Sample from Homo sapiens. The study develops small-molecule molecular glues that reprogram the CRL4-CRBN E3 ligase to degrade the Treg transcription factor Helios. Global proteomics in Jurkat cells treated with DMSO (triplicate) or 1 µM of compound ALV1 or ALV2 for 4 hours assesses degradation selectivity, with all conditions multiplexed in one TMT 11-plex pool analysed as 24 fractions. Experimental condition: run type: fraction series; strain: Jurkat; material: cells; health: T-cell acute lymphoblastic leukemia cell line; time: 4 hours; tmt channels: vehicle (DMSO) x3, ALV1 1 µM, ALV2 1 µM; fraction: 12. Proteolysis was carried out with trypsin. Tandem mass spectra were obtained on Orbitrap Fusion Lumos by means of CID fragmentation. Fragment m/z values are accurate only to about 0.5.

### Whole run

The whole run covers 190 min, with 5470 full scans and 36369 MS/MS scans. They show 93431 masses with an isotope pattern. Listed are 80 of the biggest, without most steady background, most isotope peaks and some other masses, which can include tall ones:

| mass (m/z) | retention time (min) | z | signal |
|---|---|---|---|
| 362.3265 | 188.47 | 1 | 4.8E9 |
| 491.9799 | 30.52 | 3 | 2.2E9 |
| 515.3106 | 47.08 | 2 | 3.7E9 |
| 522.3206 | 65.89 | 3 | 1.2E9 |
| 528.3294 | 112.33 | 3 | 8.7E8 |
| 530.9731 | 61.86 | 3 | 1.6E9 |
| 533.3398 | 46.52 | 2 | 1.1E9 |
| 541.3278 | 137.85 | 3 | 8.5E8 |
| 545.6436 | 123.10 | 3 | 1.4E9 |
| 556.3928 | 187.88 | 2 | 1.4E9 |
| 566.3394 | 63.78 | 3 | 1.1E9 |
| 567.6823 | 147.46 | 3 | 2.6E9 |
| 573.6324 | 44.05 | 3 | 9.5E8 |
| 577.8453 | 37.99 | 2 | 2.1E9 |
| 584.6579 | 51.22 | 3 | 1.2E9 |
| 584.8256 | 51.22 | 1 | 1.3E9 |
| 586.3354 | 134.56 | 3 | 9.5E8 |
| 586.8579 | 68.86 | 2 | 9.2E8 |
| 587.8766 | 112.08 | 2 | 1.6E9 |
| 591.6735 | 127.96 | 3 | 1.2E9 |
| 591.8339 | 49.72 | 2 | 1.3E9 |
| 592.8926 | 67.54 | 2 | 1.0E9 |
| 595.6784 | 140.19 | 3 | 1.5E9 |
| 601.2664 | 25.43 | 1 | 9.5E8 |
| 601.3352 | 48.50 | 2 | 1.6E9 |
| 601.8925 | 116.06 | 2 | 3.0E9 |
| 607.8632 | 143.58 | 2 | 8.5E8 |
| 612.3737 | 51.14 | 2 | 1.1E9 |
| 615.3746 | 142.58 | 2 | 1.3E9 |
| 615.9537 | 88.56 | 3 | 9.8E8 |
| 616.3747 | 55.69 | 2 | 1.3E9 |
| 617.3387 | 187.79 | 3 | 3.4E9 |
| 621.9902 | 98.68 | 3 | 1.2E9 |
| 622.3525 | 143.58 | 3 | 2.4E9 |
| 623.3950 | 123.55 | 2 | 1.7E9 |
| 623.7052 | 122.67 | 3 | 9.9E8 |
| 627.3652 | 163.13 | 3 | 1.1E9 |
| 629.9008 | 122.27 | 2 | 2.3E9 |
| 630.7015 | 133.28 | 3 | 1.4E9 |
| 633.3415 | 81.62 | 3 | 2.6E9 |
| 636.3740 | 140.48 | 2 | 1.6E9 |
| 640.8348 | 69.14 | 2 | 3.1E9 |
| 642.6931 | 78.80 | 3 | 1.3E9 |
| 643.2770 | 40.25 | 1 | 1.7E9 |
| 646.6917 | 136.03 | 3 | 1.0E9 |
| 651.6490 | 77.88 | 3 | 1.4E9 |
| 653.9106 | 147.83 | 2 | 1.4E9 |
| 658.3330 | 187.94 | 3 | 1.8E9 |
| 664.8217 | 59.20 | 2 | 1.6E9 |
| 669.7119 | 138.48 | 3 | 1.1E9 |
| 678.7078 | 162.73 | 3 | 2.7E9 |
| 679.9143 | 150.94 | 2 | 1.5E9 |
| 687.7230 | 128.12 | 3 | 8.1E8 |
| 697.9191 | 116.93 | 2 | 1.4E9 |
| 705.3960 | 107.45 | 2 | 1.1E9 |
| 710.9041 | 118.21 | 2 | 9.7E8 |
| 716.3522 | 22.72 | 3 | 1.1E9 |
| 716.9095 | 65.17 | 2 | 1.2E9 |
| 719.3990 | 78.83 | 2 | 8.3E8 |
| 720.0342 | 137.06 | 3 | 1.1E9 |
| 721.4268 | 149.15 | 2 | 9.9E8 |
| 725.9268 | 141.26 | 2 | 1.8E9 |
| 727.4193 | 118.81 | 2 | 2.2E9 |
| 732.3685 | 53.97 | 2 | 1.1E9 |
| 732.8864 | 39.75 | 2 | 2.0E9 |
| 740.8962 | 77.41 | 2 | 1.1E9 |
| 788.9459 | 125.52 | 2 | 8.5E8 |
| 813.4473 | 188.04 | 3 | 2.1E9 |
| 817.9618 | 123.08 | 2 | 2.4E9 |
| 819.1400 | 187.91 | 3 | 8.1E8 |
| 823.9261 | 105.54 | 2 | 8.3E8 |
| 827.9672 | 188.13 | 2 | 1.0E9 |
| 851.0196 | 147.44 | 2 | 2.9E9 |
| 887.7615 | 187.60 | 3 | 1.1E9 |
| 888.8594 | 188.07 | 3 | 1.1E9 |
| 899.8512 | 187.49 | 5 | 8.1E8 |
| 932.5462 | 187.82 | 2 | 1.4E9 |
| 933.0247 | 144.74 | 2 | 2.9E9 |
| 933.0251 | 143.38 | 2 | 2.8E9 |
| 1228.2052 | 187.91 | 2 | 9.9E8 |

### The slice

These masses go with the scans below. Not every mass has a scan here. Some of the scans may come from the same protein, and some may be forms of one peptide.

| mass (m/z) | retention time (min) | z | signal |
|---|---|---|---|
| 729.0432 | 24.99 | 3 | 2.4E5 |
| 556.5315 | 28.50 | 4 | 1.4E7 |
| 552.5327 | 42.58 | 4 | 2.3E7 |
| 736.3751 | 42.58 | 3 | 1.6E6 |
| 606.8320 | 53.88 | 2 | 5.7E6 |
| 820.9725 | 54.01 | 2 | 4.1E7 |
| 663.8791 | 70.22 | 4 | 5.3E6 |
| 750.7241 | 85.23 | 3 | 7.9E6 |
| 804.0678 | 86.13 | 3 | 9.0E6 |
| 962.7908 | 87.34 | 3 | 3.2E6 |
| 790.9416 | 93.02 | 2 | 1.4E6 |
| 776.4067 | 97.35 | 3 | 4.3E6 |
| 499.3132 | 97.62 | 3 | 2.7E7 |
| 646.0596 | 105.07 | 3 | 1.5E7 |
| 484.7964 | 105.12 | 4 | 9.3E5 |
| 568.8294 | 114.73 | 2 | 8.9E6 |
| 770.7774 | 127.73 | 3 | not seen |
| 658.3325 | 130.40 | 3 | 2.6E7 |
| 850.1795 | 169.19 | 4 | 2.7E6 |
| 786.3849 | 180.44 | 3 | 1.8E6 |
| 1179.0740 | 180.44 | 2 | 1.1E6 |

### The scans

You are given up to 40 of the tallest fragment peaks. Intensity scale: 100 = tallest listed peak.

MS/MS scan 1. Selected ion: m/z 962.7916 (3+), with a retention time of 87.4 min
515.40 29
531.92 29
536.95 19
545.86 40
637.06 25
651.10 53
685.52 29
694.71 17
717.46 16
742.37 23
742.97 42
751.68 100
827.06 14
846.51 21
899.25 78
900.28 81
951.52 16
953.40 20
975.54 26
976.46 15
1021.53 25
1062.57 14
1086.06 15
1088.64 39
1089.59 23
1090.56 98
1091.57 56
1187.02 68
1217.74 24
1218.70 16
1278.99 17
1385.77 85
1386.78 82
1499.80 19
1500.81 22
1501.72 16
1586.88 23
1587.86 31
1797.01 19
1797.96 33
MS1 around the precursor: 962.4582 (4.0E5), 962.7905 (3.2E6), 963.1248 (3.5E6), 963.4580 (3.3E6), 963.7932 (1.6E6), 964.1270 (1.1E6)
Fragment matches:
515.40	y5
536.95	b7-H2O^2
545.86	b7^2
651.10	b9^2
694.71	b10^2
717.46	y7
751.68	b11^2
846.51	y8
899.25	y17^2
900.28	b14^2
953.40	b6
975.54	y9
976.46	y9 isotope
1062.57	a7
1088.64	y10
1089.59	y10 isotope
1090.56	b7
1091.57	b7 isotope
1187.02	b19^2
1217.74	y11
1218.70	y11 isotope
1278.99	y23^2 or b21^2
1385.77	y13
1386.78	y13 isotope
1499.80	y14
1500.81	y14 isotope
1586.88	y15
1797.01	y17
Possible peptides:
1) [TMT6plex]-TNTC[Carbamidomethyl]C[Carbamidomethyl]SHPLSNPAELEESDALGVR | 99%
Source protein: Isopentenyl-diphosphate Delta-isomerase 1 (IDI1, Q13907)

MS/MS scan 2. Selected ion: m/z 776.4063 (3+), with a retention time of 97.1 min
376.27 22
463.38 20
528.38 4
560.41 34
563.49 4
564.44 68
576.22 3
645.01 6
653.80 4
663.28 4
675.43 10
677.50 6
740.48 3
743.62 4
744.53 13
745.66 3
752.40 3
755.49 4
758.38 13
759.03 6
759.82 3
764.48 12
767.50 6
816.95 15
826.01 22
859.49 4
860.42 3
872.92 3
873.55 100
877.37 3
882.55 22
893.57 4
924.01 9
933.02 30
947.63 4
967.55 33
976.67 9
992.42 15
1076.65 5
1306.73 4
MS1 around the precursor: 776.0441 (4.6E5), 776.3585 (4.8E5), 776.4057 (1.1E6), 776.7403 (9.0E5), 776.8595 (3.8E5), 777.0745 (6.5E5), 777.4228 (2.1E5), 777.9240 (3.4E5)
Fragment matches:
376.27	y1
463.38	y2
564.44	y3
645.01	b10-H2O^2
653.80	b10^2
677.50	y4
816.95	b13-H2O^2
826.01	b13^2
873.55	b14-H2O^2
882.55	b14^2
893.57	y6
924.01	b15-H2O^2
933.02	b15^2
947.63	b7
967.55	b16-H2O^2
976.67	b16^2
992.42	y16-H2O^2 or y16-NH3^2
1076.65	b8
1306.73	b10
Possible peptides:
1) [TMT6plex]-PALDTGYETEQDTITSK[TMT6plex] | 99%
Source protein: Semaphorin-4D (SEMA4D, Q92854)

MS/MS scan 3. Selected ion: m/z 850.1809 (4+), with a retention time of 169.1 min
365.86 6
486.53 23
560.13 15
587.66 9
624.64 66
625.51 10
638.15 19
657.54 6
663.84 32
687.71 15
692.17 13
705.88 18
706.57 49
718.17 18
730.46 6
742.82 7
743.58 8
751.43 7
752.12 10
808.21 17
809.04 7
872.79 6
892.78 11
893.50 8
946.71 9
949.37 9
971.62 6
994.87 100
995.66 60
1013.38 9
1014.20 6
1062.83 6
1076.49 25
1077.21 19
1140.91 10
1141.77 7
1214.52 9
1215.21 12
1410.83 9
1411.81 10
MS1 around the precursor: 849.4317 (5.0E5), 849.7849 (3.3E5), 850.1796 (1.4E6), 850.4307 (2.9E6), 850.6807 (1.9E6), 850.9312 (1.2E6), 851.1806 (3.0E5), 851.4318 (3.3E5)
Fragment matches:
365.86	b4^2
486.53	b6^2
560.13	b7^2
587.66	y9^2
624.64	b8^2
638.15	y10^2
657.54	y4
663.84	y16^3
687.71	y11^2
705.88	b9^2
730.46	b4
751.43	y12^2
808.21	y13^2
872.79	y14^2
892.78	b12^2
949.37	b13^2
971.62	b6
994.87	y16^2
1013.38	b14^2
1062.83	b15^2
1076.49	y17^2
1140.91	y18^2
1214.52	y19^2
1410.83	b9
Possible peptides:
1) [TMT6plex]-YAHELQFEYPFEIQVTGGC[Carbamidomethyl]ELHSGK[TMT6plex] | 99%
Source protein: T-cell surface glycoprotein CD1a (CD1A, P06126)

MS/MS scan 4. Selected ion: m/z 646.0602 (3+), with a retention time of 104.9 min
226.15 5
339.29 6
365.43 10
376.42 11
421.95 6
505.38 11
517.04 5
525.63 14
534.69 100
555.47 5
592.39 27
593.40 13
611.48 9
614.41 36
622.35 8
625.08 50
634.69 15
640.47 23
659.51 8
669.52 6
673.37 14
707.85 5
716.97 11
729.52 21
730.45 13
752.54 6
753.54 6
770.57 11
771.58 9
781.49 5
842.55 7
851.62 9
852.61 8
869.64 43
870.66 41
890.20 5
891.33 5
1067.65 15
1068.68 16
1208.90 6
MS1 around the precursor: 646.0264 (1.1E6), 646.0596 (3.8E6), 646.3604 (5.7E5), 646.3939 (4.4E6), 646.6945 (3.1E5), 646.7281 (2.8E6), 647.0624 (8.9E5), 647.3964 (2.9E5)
Fragment matches:
365.43	y4^2
376.42	y1
421.95	y5^2
505.38	y2
534.69	y7^2
555.47	b3
592.39	y3
593.40	y3 isotope
634.69	y9^2
640.47	prec-H2O^3
669.52	b4
673.37	b10^2
729.52	y4
752.54	b5-H2O
770.57	b5
842.55	y5
851.62	b6-H2O
869.64	b6
1067.65	y7
Possible peptides:
1) [TMT6plex]-IVINTVPQLHSEK[TMT6plex] | 99%
Source protein: Semaphorin-4D (SEMA4D, Q92854)

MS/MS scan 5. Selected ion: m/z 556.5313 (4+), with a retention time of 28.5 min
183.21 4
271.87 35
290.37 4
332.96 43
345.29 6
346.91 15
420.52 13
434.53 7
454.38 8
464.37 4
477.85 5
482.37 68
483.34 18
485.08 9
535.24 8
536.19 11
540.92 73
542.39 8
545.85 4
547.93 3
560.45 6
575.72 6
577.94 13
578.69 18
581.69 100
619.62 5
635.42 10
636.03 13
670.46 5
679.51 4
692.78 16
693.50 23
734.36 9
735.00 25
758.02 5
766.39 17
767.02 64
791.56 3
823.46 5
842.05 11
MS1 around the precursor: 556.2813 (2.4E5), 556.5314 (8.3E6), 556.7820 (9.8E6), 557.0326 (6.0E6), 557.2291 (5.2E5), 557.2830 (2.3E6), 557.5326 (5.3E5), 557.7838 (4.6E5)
Fragment matches:
271.87	y4^2
290.37	b3^2
345.29	b1
346.91	b4^2
420.52	b5^2
434.53	y7^2
454.38	a2
464.37	b2-H2O
477.85	b6^2
482.37	b2
483.34	b2 isotope
485.08	y8^2
535.24	b7^2
542.39	y4
577.94	y10^2
581.69	y15^3
635.42	y11^2
692.78	y12^2
766.39	y13^2
Possible peptides:
1) [TMT6plex]-DHPLM[Oxidation]DDSVTPIDNRPR | 99%
Source protein: Semaphorin-4D (SEMA4D, Q92854)

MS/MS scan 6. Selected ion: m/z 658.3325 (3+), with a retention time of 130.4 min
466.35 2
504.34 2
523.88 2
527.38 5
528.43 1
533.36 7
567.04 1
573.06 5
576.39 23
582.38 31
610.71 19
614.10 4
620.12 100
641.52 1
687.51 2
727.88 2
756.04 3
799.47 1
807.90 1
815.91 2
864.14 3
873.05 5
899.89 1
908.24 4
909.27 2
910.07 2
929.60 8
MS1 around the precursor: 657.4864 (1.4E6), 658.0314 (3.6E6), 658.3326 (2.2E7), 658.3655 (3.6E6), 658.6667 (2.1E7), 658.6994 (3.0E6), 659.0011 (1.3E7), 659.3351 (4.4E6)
Fragment matches:
523.88	b7^2
576.39	b13-H2O^3
582.38	b13^3
620.12	b14^3
756.04	b11^2
864.14	b13-H2O^2
873.05	b13^2
929.60	b14^2
Possible peptides:
1) [TMT6plex]-EDREGDDLTLHSFLP | 99%
Source protein: P-selectin glycoprotein ligand 1 (SELPLG, Q14242)

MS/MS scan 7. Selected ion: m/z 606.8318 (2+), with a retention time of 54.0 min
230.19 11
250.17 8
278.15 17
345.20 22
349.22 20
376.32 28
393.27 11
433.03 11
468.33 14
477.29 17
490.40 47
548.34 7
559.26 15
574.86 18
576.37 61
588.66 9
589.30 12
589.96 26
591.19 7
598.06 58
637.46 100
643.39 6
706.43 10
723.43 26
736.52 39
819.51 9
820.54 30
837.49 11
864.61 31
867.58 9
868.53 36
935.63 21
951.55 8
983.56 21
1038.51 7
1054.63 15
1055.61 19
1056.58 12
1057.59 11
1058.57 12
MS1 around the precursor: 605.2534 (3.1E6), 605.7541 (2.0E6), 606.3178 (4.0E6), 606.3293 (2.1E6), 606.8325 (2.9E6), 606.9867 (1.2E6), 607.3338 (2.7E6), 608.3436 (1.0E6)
Fragment matches:
250.17	a2
278.15	b2
349.22	b3
376.32	y1
433.03	y5^2
468.33	y6^2
477.29	b4
490.40	y2
548.34	a5
559.26	b5-NH3
576.37	b5
598.06	prec-H2O^2
637.46	y3
706.43	b6-NH3
723.43	b6
736.52	y4
819.51	b7-H2O
837.49	b7
864.61	y5
935.63	y6
Possible peptides:
1) NYAQVFNK[TMT6plex] | 99%
Source protein: eIF5-mimic protein 1 (BZW2, Q9Y6E2)

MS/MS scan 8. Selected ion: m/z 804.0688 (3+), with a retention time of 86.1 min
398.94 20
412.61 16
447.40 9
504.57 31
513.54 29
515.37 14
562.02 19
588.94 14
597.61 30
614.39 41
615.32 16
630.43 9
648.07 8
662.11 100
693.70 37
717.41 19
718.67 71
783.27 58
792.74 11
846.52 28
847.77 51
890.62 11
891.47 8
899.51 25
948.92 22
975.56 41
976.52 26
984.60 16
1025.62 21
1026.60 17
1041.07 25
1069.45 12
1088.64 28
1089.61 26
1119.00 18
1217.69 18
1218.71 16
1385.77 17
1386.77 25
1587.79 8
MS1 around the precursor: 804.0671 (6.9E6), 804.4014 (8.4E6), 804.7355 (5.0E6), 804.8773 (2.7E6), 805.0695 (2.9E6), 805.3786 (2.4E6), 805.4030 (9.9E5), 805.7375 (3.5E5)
Relative to scan 1, the neutral mass is about 476.17 Da lighter. Shared peaks include scan 1's y5, y7, y8, y9, y10, y11 and y13. Shifted by that mass, divided by the ion's charge: that scan's b7 to 614.39 (b3 here), b11^2 to 513.54 (b7^2 here), b14^2 to 662.11 (b10^2 here), b19^2 to 948.92 (b15^2 here).
Fragment matches:
513.54	b7^2
515.37	y5
562.02	b8^2
597.61	b9^2
614.39	b3
615.32	b3 isotope
630.43	y6
662.11	b10^2
693.70	y13^2
717.41	y7
718.67	b11^2
783.27	b12^2
846.52	y8
847.77	b13^2
948.92	b15^2
975.56	y9
976.52	y9 isotope
1025.62	b7
1026.60	b7 isotope
1069.45	b18^2
1088.64	y10
1119.00	b19^2
1217.69	y11
1218.71	y11 isotope
1385.77	y13
Possible peptides:
1) [TMT6plex]-C[Carbamidomethyl]SHPLSNPAELEESDALGVR | 99%
Source protein: Isopentenyl-diphosphate Delta-isomerase 1 (IDI1, Q13907)

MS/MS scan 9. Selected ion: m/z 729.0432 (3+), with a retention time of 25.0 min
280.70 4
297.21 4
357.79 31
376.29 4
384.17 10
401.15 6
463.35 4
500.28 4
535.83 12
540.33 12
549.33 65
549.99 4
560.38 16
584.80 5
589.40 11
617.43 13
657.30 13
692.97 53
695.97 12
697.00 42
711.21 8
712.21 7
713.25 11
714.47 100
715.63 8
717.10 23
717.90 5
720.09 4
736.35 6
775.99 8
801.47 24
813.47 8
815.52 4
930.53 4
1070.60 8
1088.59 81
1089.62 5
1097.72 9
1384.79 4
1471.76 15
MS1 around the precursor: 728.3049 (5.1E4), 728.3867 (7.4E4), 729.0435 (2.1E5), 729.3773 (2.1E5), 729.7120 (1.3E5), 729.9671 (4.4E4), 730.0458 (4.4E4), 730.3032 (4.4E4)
Fragment matches:
280.70	y3^2
357.79	y5^2
376.29	y1
401.15	y6^2
463.35	y2
535.83	b9-H2O^2
540.33	y9-H2O^2
549.33	y9^2
560.38	y3
589.40	b4
617.43	y4
657.30	b11^2
692.97	b12^2
714.47	y5
715.63	y5 isotope
736.35	b13^2
775.99	b14-H2O^2
801.47	y6
813.47	b15^2
815.52	b6
930.53	b7
1070.60	b9-H2O
1088.59	b9
1089.62	b9 isotope
1097.72	y9
1384.79	b12
1471.76	b13
Possible peptides:
1) [TMT6plex]-SQGSPEDSAPQASPGPSK[TMT6plex] | 99%
Source protein: GEM-interacting protein (GMIP, Q9P107)

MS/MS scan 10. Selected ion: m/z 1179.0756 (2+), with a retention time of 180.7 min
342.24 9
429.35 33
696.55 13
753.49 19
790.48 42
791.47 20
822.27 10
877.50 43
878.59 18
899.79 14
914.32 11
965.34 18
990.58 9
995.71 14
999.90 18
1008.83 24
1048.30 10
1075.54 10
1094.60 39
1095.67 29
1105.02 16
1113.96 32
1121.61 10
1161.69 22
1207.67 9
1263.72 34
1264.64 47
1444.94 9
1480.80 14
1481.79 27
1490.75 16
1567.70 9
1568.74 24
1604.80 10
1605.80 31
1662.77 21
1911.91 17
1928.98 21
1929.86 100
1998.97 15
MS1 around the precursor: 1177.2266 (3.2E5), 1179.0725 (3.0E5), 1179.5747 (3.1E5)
Fragment matches:
342.24	y3
429.35	y4
696.55	y7
753.49	y8
790.48	b6
791.47	b6 isotope
877.50	b7
878.59	b7 isotope
1094.60	y11
1095.67	y11 isotope
1263.72	b11
1480.80	y15
1567.70	y16
1604.80	b14
1911.91	b18-NH3
1928.98	b18
1998.97	b19-NH3
Possible peptides:
1) [TMT6plex]-AGMATESPSDSPEDGPGLSPLL | 90%
Source protein: Mitochondrial tRNA-specific 2-thiouridylase 1 (TRMU, O75648)

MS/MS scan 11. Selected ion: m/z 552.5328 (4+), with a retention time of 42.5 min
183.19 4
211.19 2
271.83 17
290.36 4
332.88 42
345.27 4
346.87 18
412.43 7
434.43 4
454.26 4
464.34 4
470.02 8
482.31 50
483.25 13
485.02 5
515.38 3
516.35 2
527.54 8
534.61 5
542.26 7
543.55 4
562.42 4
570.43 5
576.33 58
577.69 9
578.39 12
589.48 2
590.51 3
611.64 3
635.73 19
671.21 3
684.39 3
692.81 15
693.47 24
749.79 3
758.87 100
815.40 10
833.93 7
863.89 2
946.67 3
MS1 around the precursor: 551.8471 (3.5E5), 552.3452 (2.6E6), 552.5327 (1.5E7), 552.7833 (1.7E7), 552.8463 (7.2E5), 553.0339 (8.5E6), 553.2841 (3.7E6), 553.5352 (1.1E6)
Compared with scan 5, the neutral mass is about 15.99 Da lighter. The peaks in common include that scan's b4^2, y4, y4^2, y7^2, y8^2, y10^2, y11^2 and y12^2. Moved by the same mass, divided by the ion's charge: that scan's b5^2 to 412.43, b6^2 to 470.02, b7^2 to 527.54, y15^3 to 576.33.
Fragment matches:
271.83	y4^2
290.36	b3^2
345.27	b1
346.87	b4^2
412.43	b5^2
434.43	y7^2
454.26	a2
464.34	b2-H2O
470.02	b6^2
482.31	b2
483.25	b2 isotope
485.02	y8^2
527.54	b7^2
534.61	y9^2
542.26	y4
576.33	y15^3
577.69	y10^2
635.73	y11^2
692.81	y12^2
815.40	y14^2
Possible peptides:
1) [TMT6plex]-DHPLMDDSVTPIDNRPR | 99%
Source protein: Semaphorin-4D (SEMA4D, Q92854)

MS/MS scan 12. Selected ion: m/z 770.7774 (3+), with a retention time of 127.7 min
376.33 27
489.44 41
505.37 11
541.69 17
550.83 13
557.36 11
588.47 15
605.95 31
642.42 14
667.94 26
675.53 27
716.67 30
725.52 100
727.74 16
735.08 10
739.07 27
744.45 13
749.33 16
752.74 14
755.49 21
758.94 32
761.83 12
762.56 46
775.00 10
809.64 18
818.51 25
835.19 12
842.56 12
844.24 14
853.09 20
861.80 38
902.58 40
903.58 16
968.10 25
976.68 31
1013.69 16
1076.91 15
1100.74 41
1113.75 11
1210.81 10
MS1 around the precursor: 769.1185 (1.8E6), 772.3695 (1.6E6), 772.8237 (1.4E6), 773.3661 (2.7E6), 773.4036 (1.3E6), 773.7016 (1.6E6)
Fragment matches:
376.33	y1
489.44	y2
550.83	b9^2
557.36	y8^2 or y14^3
588.47	y3
605.95	y9^2
642.42	b4
667.94	b11^2
675.53	y4
716.67	b12-H2O^2
725.52	b12^2
735.08	y12^2
744.45	y5-H2O
755.49	b5
762.56	y5
775.00	b13^2
809.64	b14-H2O^2
818.51	b14^2
835.19	y14^2
842.56	b6
853.09	b15-H2O^2
861.80	y6 or b15^2
902.58	b16-H2O^2
968.10	b17^2
976.68	y7
1013.69	b8
1100.74	b9
1113.75	y8
1210.81	y9
Possible peptides:
1) [TMT6plex]-ALVELSGNSPHDVSSVLK[TMT6plex] | 99%
Source protein: GEM-interacting protein (GMIP, Q9P107)

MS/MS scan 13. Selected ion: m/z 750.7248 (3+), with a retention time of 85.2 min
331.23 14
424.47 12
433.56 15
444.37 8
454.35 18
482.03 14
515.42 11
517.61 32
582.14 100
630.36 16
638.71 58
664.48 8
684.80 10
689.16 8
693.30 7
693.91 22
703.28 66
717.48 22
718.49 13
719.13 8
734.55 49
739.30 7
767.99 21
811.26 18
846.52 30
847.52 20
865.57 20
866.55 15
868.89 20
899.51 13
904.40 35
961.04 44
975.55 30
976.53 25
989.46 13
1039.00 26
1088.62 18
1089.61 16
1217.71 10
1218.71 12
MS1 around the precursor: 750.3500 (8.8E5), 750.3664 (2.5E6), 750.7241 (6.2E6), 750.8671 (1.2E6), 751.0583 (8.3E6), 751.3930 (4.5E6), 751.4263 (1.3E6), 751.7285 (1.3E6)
Relative to scan 8, this peptide measures about 160.03 Da lighter. Recurring here: scan 8's y5, y6, y7, y8, y9, y10, y11 and y13^2. Moved by the same mass, divided by the ion's charge: scan 8's b3 to 454.35 (b2 here), b7 to 865.57 (b6 here), b7^2 to 433.56 (b6^2 here), b8^2 to 482.03 (b7^2 here), b9^2 to 517.61 (b8^2 here).
Fragment matches:
331.23	y3
433.56	b6^2
444.37	y4
454.35	b2
482.03	b7^2
515.42	y5
517.61	b8^2
582.14	b9^2
630.36	y6
638.71	b10^2
664.48	b4
693.30	y13^2
703.28	b11^2
717.48	y7
718.49	y7 isotope
811.26	b13^2
846.52	y8
865.57	b6
868.89	b14^2
904.40	b15^2
975.55	y9
989.46	b17^2
1039.00	b18^2
1088.62	y10
1217.71	y11
Possible peptides:
1) [TMT6plex]-SHPLSNPAELEESDALGVR | 99%
Source protein: Isopentenyl-diphosphate Delta-isomerase 1 (IDI1, Q13907)

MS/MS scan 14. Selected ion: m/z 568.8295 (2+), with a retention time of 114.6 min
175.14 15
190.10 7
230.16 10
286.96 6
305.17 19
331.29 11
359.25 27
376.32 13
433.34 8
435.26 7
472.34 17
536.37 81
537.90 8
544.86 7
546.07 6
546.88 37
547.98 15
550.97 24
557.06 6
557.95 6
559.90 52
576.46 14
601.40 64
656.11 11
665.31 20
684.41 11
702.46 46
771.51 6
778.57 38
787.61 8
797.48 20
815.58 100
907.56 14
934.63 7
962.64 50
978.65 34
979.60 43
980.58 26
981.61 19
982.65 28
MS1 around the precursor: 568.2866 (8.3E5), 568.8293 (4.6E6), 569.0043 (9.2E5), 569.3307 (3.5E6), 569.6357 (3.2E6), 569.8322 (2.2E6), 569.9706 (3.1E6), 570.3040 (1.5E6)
Fragment matches:
175.14	y1
305.17	y2-NH3
331.29	a1
359.25	b1
435.26	y3
472.34	b2
536.37	y4
559.90	prec-H2O^2
601.40	b3
665.31	y5
684.41	b4-H2O
702.46	b4
778.57	y6
787.61	a5
797.48	b5-H2O
815.58	b5
934.63	a6
962.64	b6
Possible peptides:
1) [TMT6plex]-ELETLFR | 99%
Source protein: T-cell surface glycoprotein CD1a (CD1A, P06126)

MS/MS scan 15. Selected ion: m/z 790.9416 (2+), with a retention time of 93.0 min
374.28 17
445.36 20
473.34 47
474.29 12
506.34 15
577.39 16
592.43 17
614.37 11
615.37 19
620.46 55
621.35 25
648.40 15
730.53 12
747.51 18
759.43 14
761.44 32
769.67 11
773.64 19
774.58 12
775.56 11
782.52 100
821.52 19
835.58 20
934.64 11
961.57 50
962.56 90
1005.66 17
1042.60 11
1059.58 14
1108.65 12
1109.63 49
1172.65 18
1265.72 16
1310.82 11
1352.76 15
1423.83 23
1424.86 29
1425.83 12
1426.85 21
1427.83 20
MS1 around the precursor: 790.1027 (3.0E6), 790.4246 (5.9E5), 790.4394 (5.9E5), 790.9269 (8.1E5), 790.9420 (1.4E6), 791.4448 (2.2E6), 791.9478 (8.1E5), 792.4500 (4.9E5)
Fragment matches:
374.28	b2
445.36	a3
473.34	b3
474.29	b3 isotope
592.43	a4
620.46	b4
621.35	b4 isotope
961.57	y10
1108.65	y11
Possible peptides:
1) [TMT6plex]-SGVFPGPGLGPNPR | 60%
2) another sequence or form | 40%
Source protein: Decreased expression in renal and prostate cancer protein (DERPC, P0CG12), if the peptide is right

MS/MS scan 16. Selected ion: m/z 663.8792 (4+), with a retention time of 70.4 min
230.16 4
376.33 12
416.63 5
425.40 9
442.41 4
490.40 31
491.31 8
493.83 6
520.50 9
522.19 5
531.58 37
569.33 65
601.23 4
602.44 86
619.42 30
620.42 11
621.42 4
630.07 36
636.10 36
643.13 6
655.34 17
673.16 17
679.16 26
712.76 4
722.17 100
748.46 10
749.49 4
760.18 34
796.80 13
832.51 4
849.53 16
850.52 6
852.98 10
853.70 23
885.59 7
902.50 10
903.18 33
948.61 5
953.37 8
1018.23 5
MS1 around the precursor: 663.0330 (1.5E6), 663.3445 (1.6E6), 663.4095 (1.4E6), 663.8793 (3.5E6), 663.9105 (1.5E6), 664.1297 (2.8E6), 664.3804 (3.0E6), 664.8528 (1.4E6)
Fragment matches:
376.33	y1
425.40	y5^2
490.40	y2
491.31	y2 isotope
520.50	b5^2
531.58	b11^3 or y7^2
569.33	b3
602.44	b13^3 or y3-NH3
619.42	y3
620.42	y3 isotope
636.10	b14^3 or y9-H2O^2
679.16	b15^3
722.17	b16^3
748.46	y4
749.49	y4 isotope
760.18	b17^3
796.80	b11^2
832.51	y5-NH3
849.53	y5
850.52	y5 isotope
852.98	b12^2
902.50	b13^2
948.61	y6
953.37	b14^2
Possible peptides:
1) [TMT6plex]-SHDLK[TMT6plex]PNGGNILVTEENK[TMT6plex] | 99%
Source protein: E3 ubiquitin-protein ligase Itchy homolog (ITCH, Q96J02)

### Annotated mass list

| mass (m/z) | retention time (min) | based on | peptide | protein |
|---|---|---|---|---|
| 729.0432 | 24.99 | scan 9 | [TMT6plex]-SQGSPEDSAPQASPGPSK[TMT6plex] | GMIP |
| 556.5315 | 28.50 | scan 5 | [TMT6plex]-DHPLM[Oxidation]DDSVTPIDNRPR | SEMA4D |
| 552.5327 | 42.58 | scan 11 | [TMT6plex]-DHPLMDDSVTPIDNRPR | SEMA4D |
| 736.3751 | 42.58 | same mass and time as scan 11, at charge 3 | [TMT6plex]-DHPLMDDSVTPIDNRPR | SEMA4D |
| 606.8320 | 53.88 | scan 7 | NYAQVFNK[TMT6plex] | BZW2 |
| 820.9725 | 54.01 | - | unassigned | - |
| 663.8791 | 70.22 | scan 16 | [TMT6plex]-SHDLK[TMT6plex]PNGGNILVTEENK[TMT6plex] | ITCH |
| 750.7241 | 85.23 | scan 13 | [TMT6plex]-SHPLSNPAELEESDALGVR | IDI1 |
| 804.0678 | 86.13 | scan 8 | [TMT6plex]-C[Carbamidomethyl]SHPLSNPAELEESDALGVR | IDI1 |
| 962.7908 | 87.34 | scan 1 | [TMT6plex]-TNTC[Carbamidomethyl]C[Carbamidomethyl]SHPLSNPAELEESDALGVR | IDI1 |
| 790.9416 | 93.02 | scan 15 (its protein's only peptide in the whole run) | [TMT6plex]-SGVFPGPGLGPNPR (uncertain) | DERPC, if the peptide is right (rests on one peptide) |
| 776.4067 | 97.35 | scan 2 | [TMT6plex]-PALDTGYETEQDTITSK[TMT6plex] | SEMA4D |
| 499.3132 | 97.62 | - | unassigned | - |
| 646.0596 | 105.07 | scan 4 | [TMT6plex]-IVINTVPQLHSEK[TMT6plex] | SEMA4D |
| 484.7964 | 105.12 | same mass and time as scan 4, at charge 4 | [TMT6plex]-IVINTVPQLHSEK[TMT6plex] | SEMA4D |
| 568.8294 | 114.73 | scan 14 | [TMT6plex]-ELETLFR | CD1A |
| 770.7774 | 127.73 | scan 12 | [TMT6plex]-ALVELSGNSPHDVSSVLK[TMT6plex] | GMIP |
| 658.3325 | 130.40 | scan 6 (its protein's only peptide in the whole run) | [TMT6plex]-EDREGDDLTLHSFLP | SELPLG (rests on one peptide) |
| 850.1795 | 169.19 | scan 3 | [TMT6plex]-YAHELQFEYPFEIQVTGGC[Carbamidomethyl]ELHSGK[TMT6plex] | CD1A |
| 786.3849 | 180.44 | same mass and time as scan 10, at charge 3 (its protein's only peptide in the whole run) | [TMT6plex]-AGMATESPSDSPEDGPGLSPLL | TRMU (rests on one peptide) |
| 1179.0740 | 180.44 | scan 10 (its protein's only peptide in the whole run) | [TMT6plex]-AGMATESPSDSPEDGPGLSPLL | TRMU (rests on one peptide) |

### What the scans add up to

- Scans 1, 8 and 13: 3 peptides of Isopentenyl-diphosphate Delta-isomerase 1 (IDI1, Q13907). These scans cover residues 82-105 of its 227 residues.
- Scans 2, 4, 5 and 11: 3 peptides of Semaphorin-4D (SEMA4D, Q92854). These scans cover residues 396-412, 712-724 and 809-825 of its 862 residues.
- Scans 3 and 14: 2 peptides of T-cell surface glycoprotein CD1a (CD1A, P06126). These scans cover residues 82-88 and 101-125 of its 327 residues.
- Scans 9 and 12: 2 peptides of GEM-interacting protein (GMIP, Q9P107). These scans cover residues 231-248 and 607-624 of its 970 residues.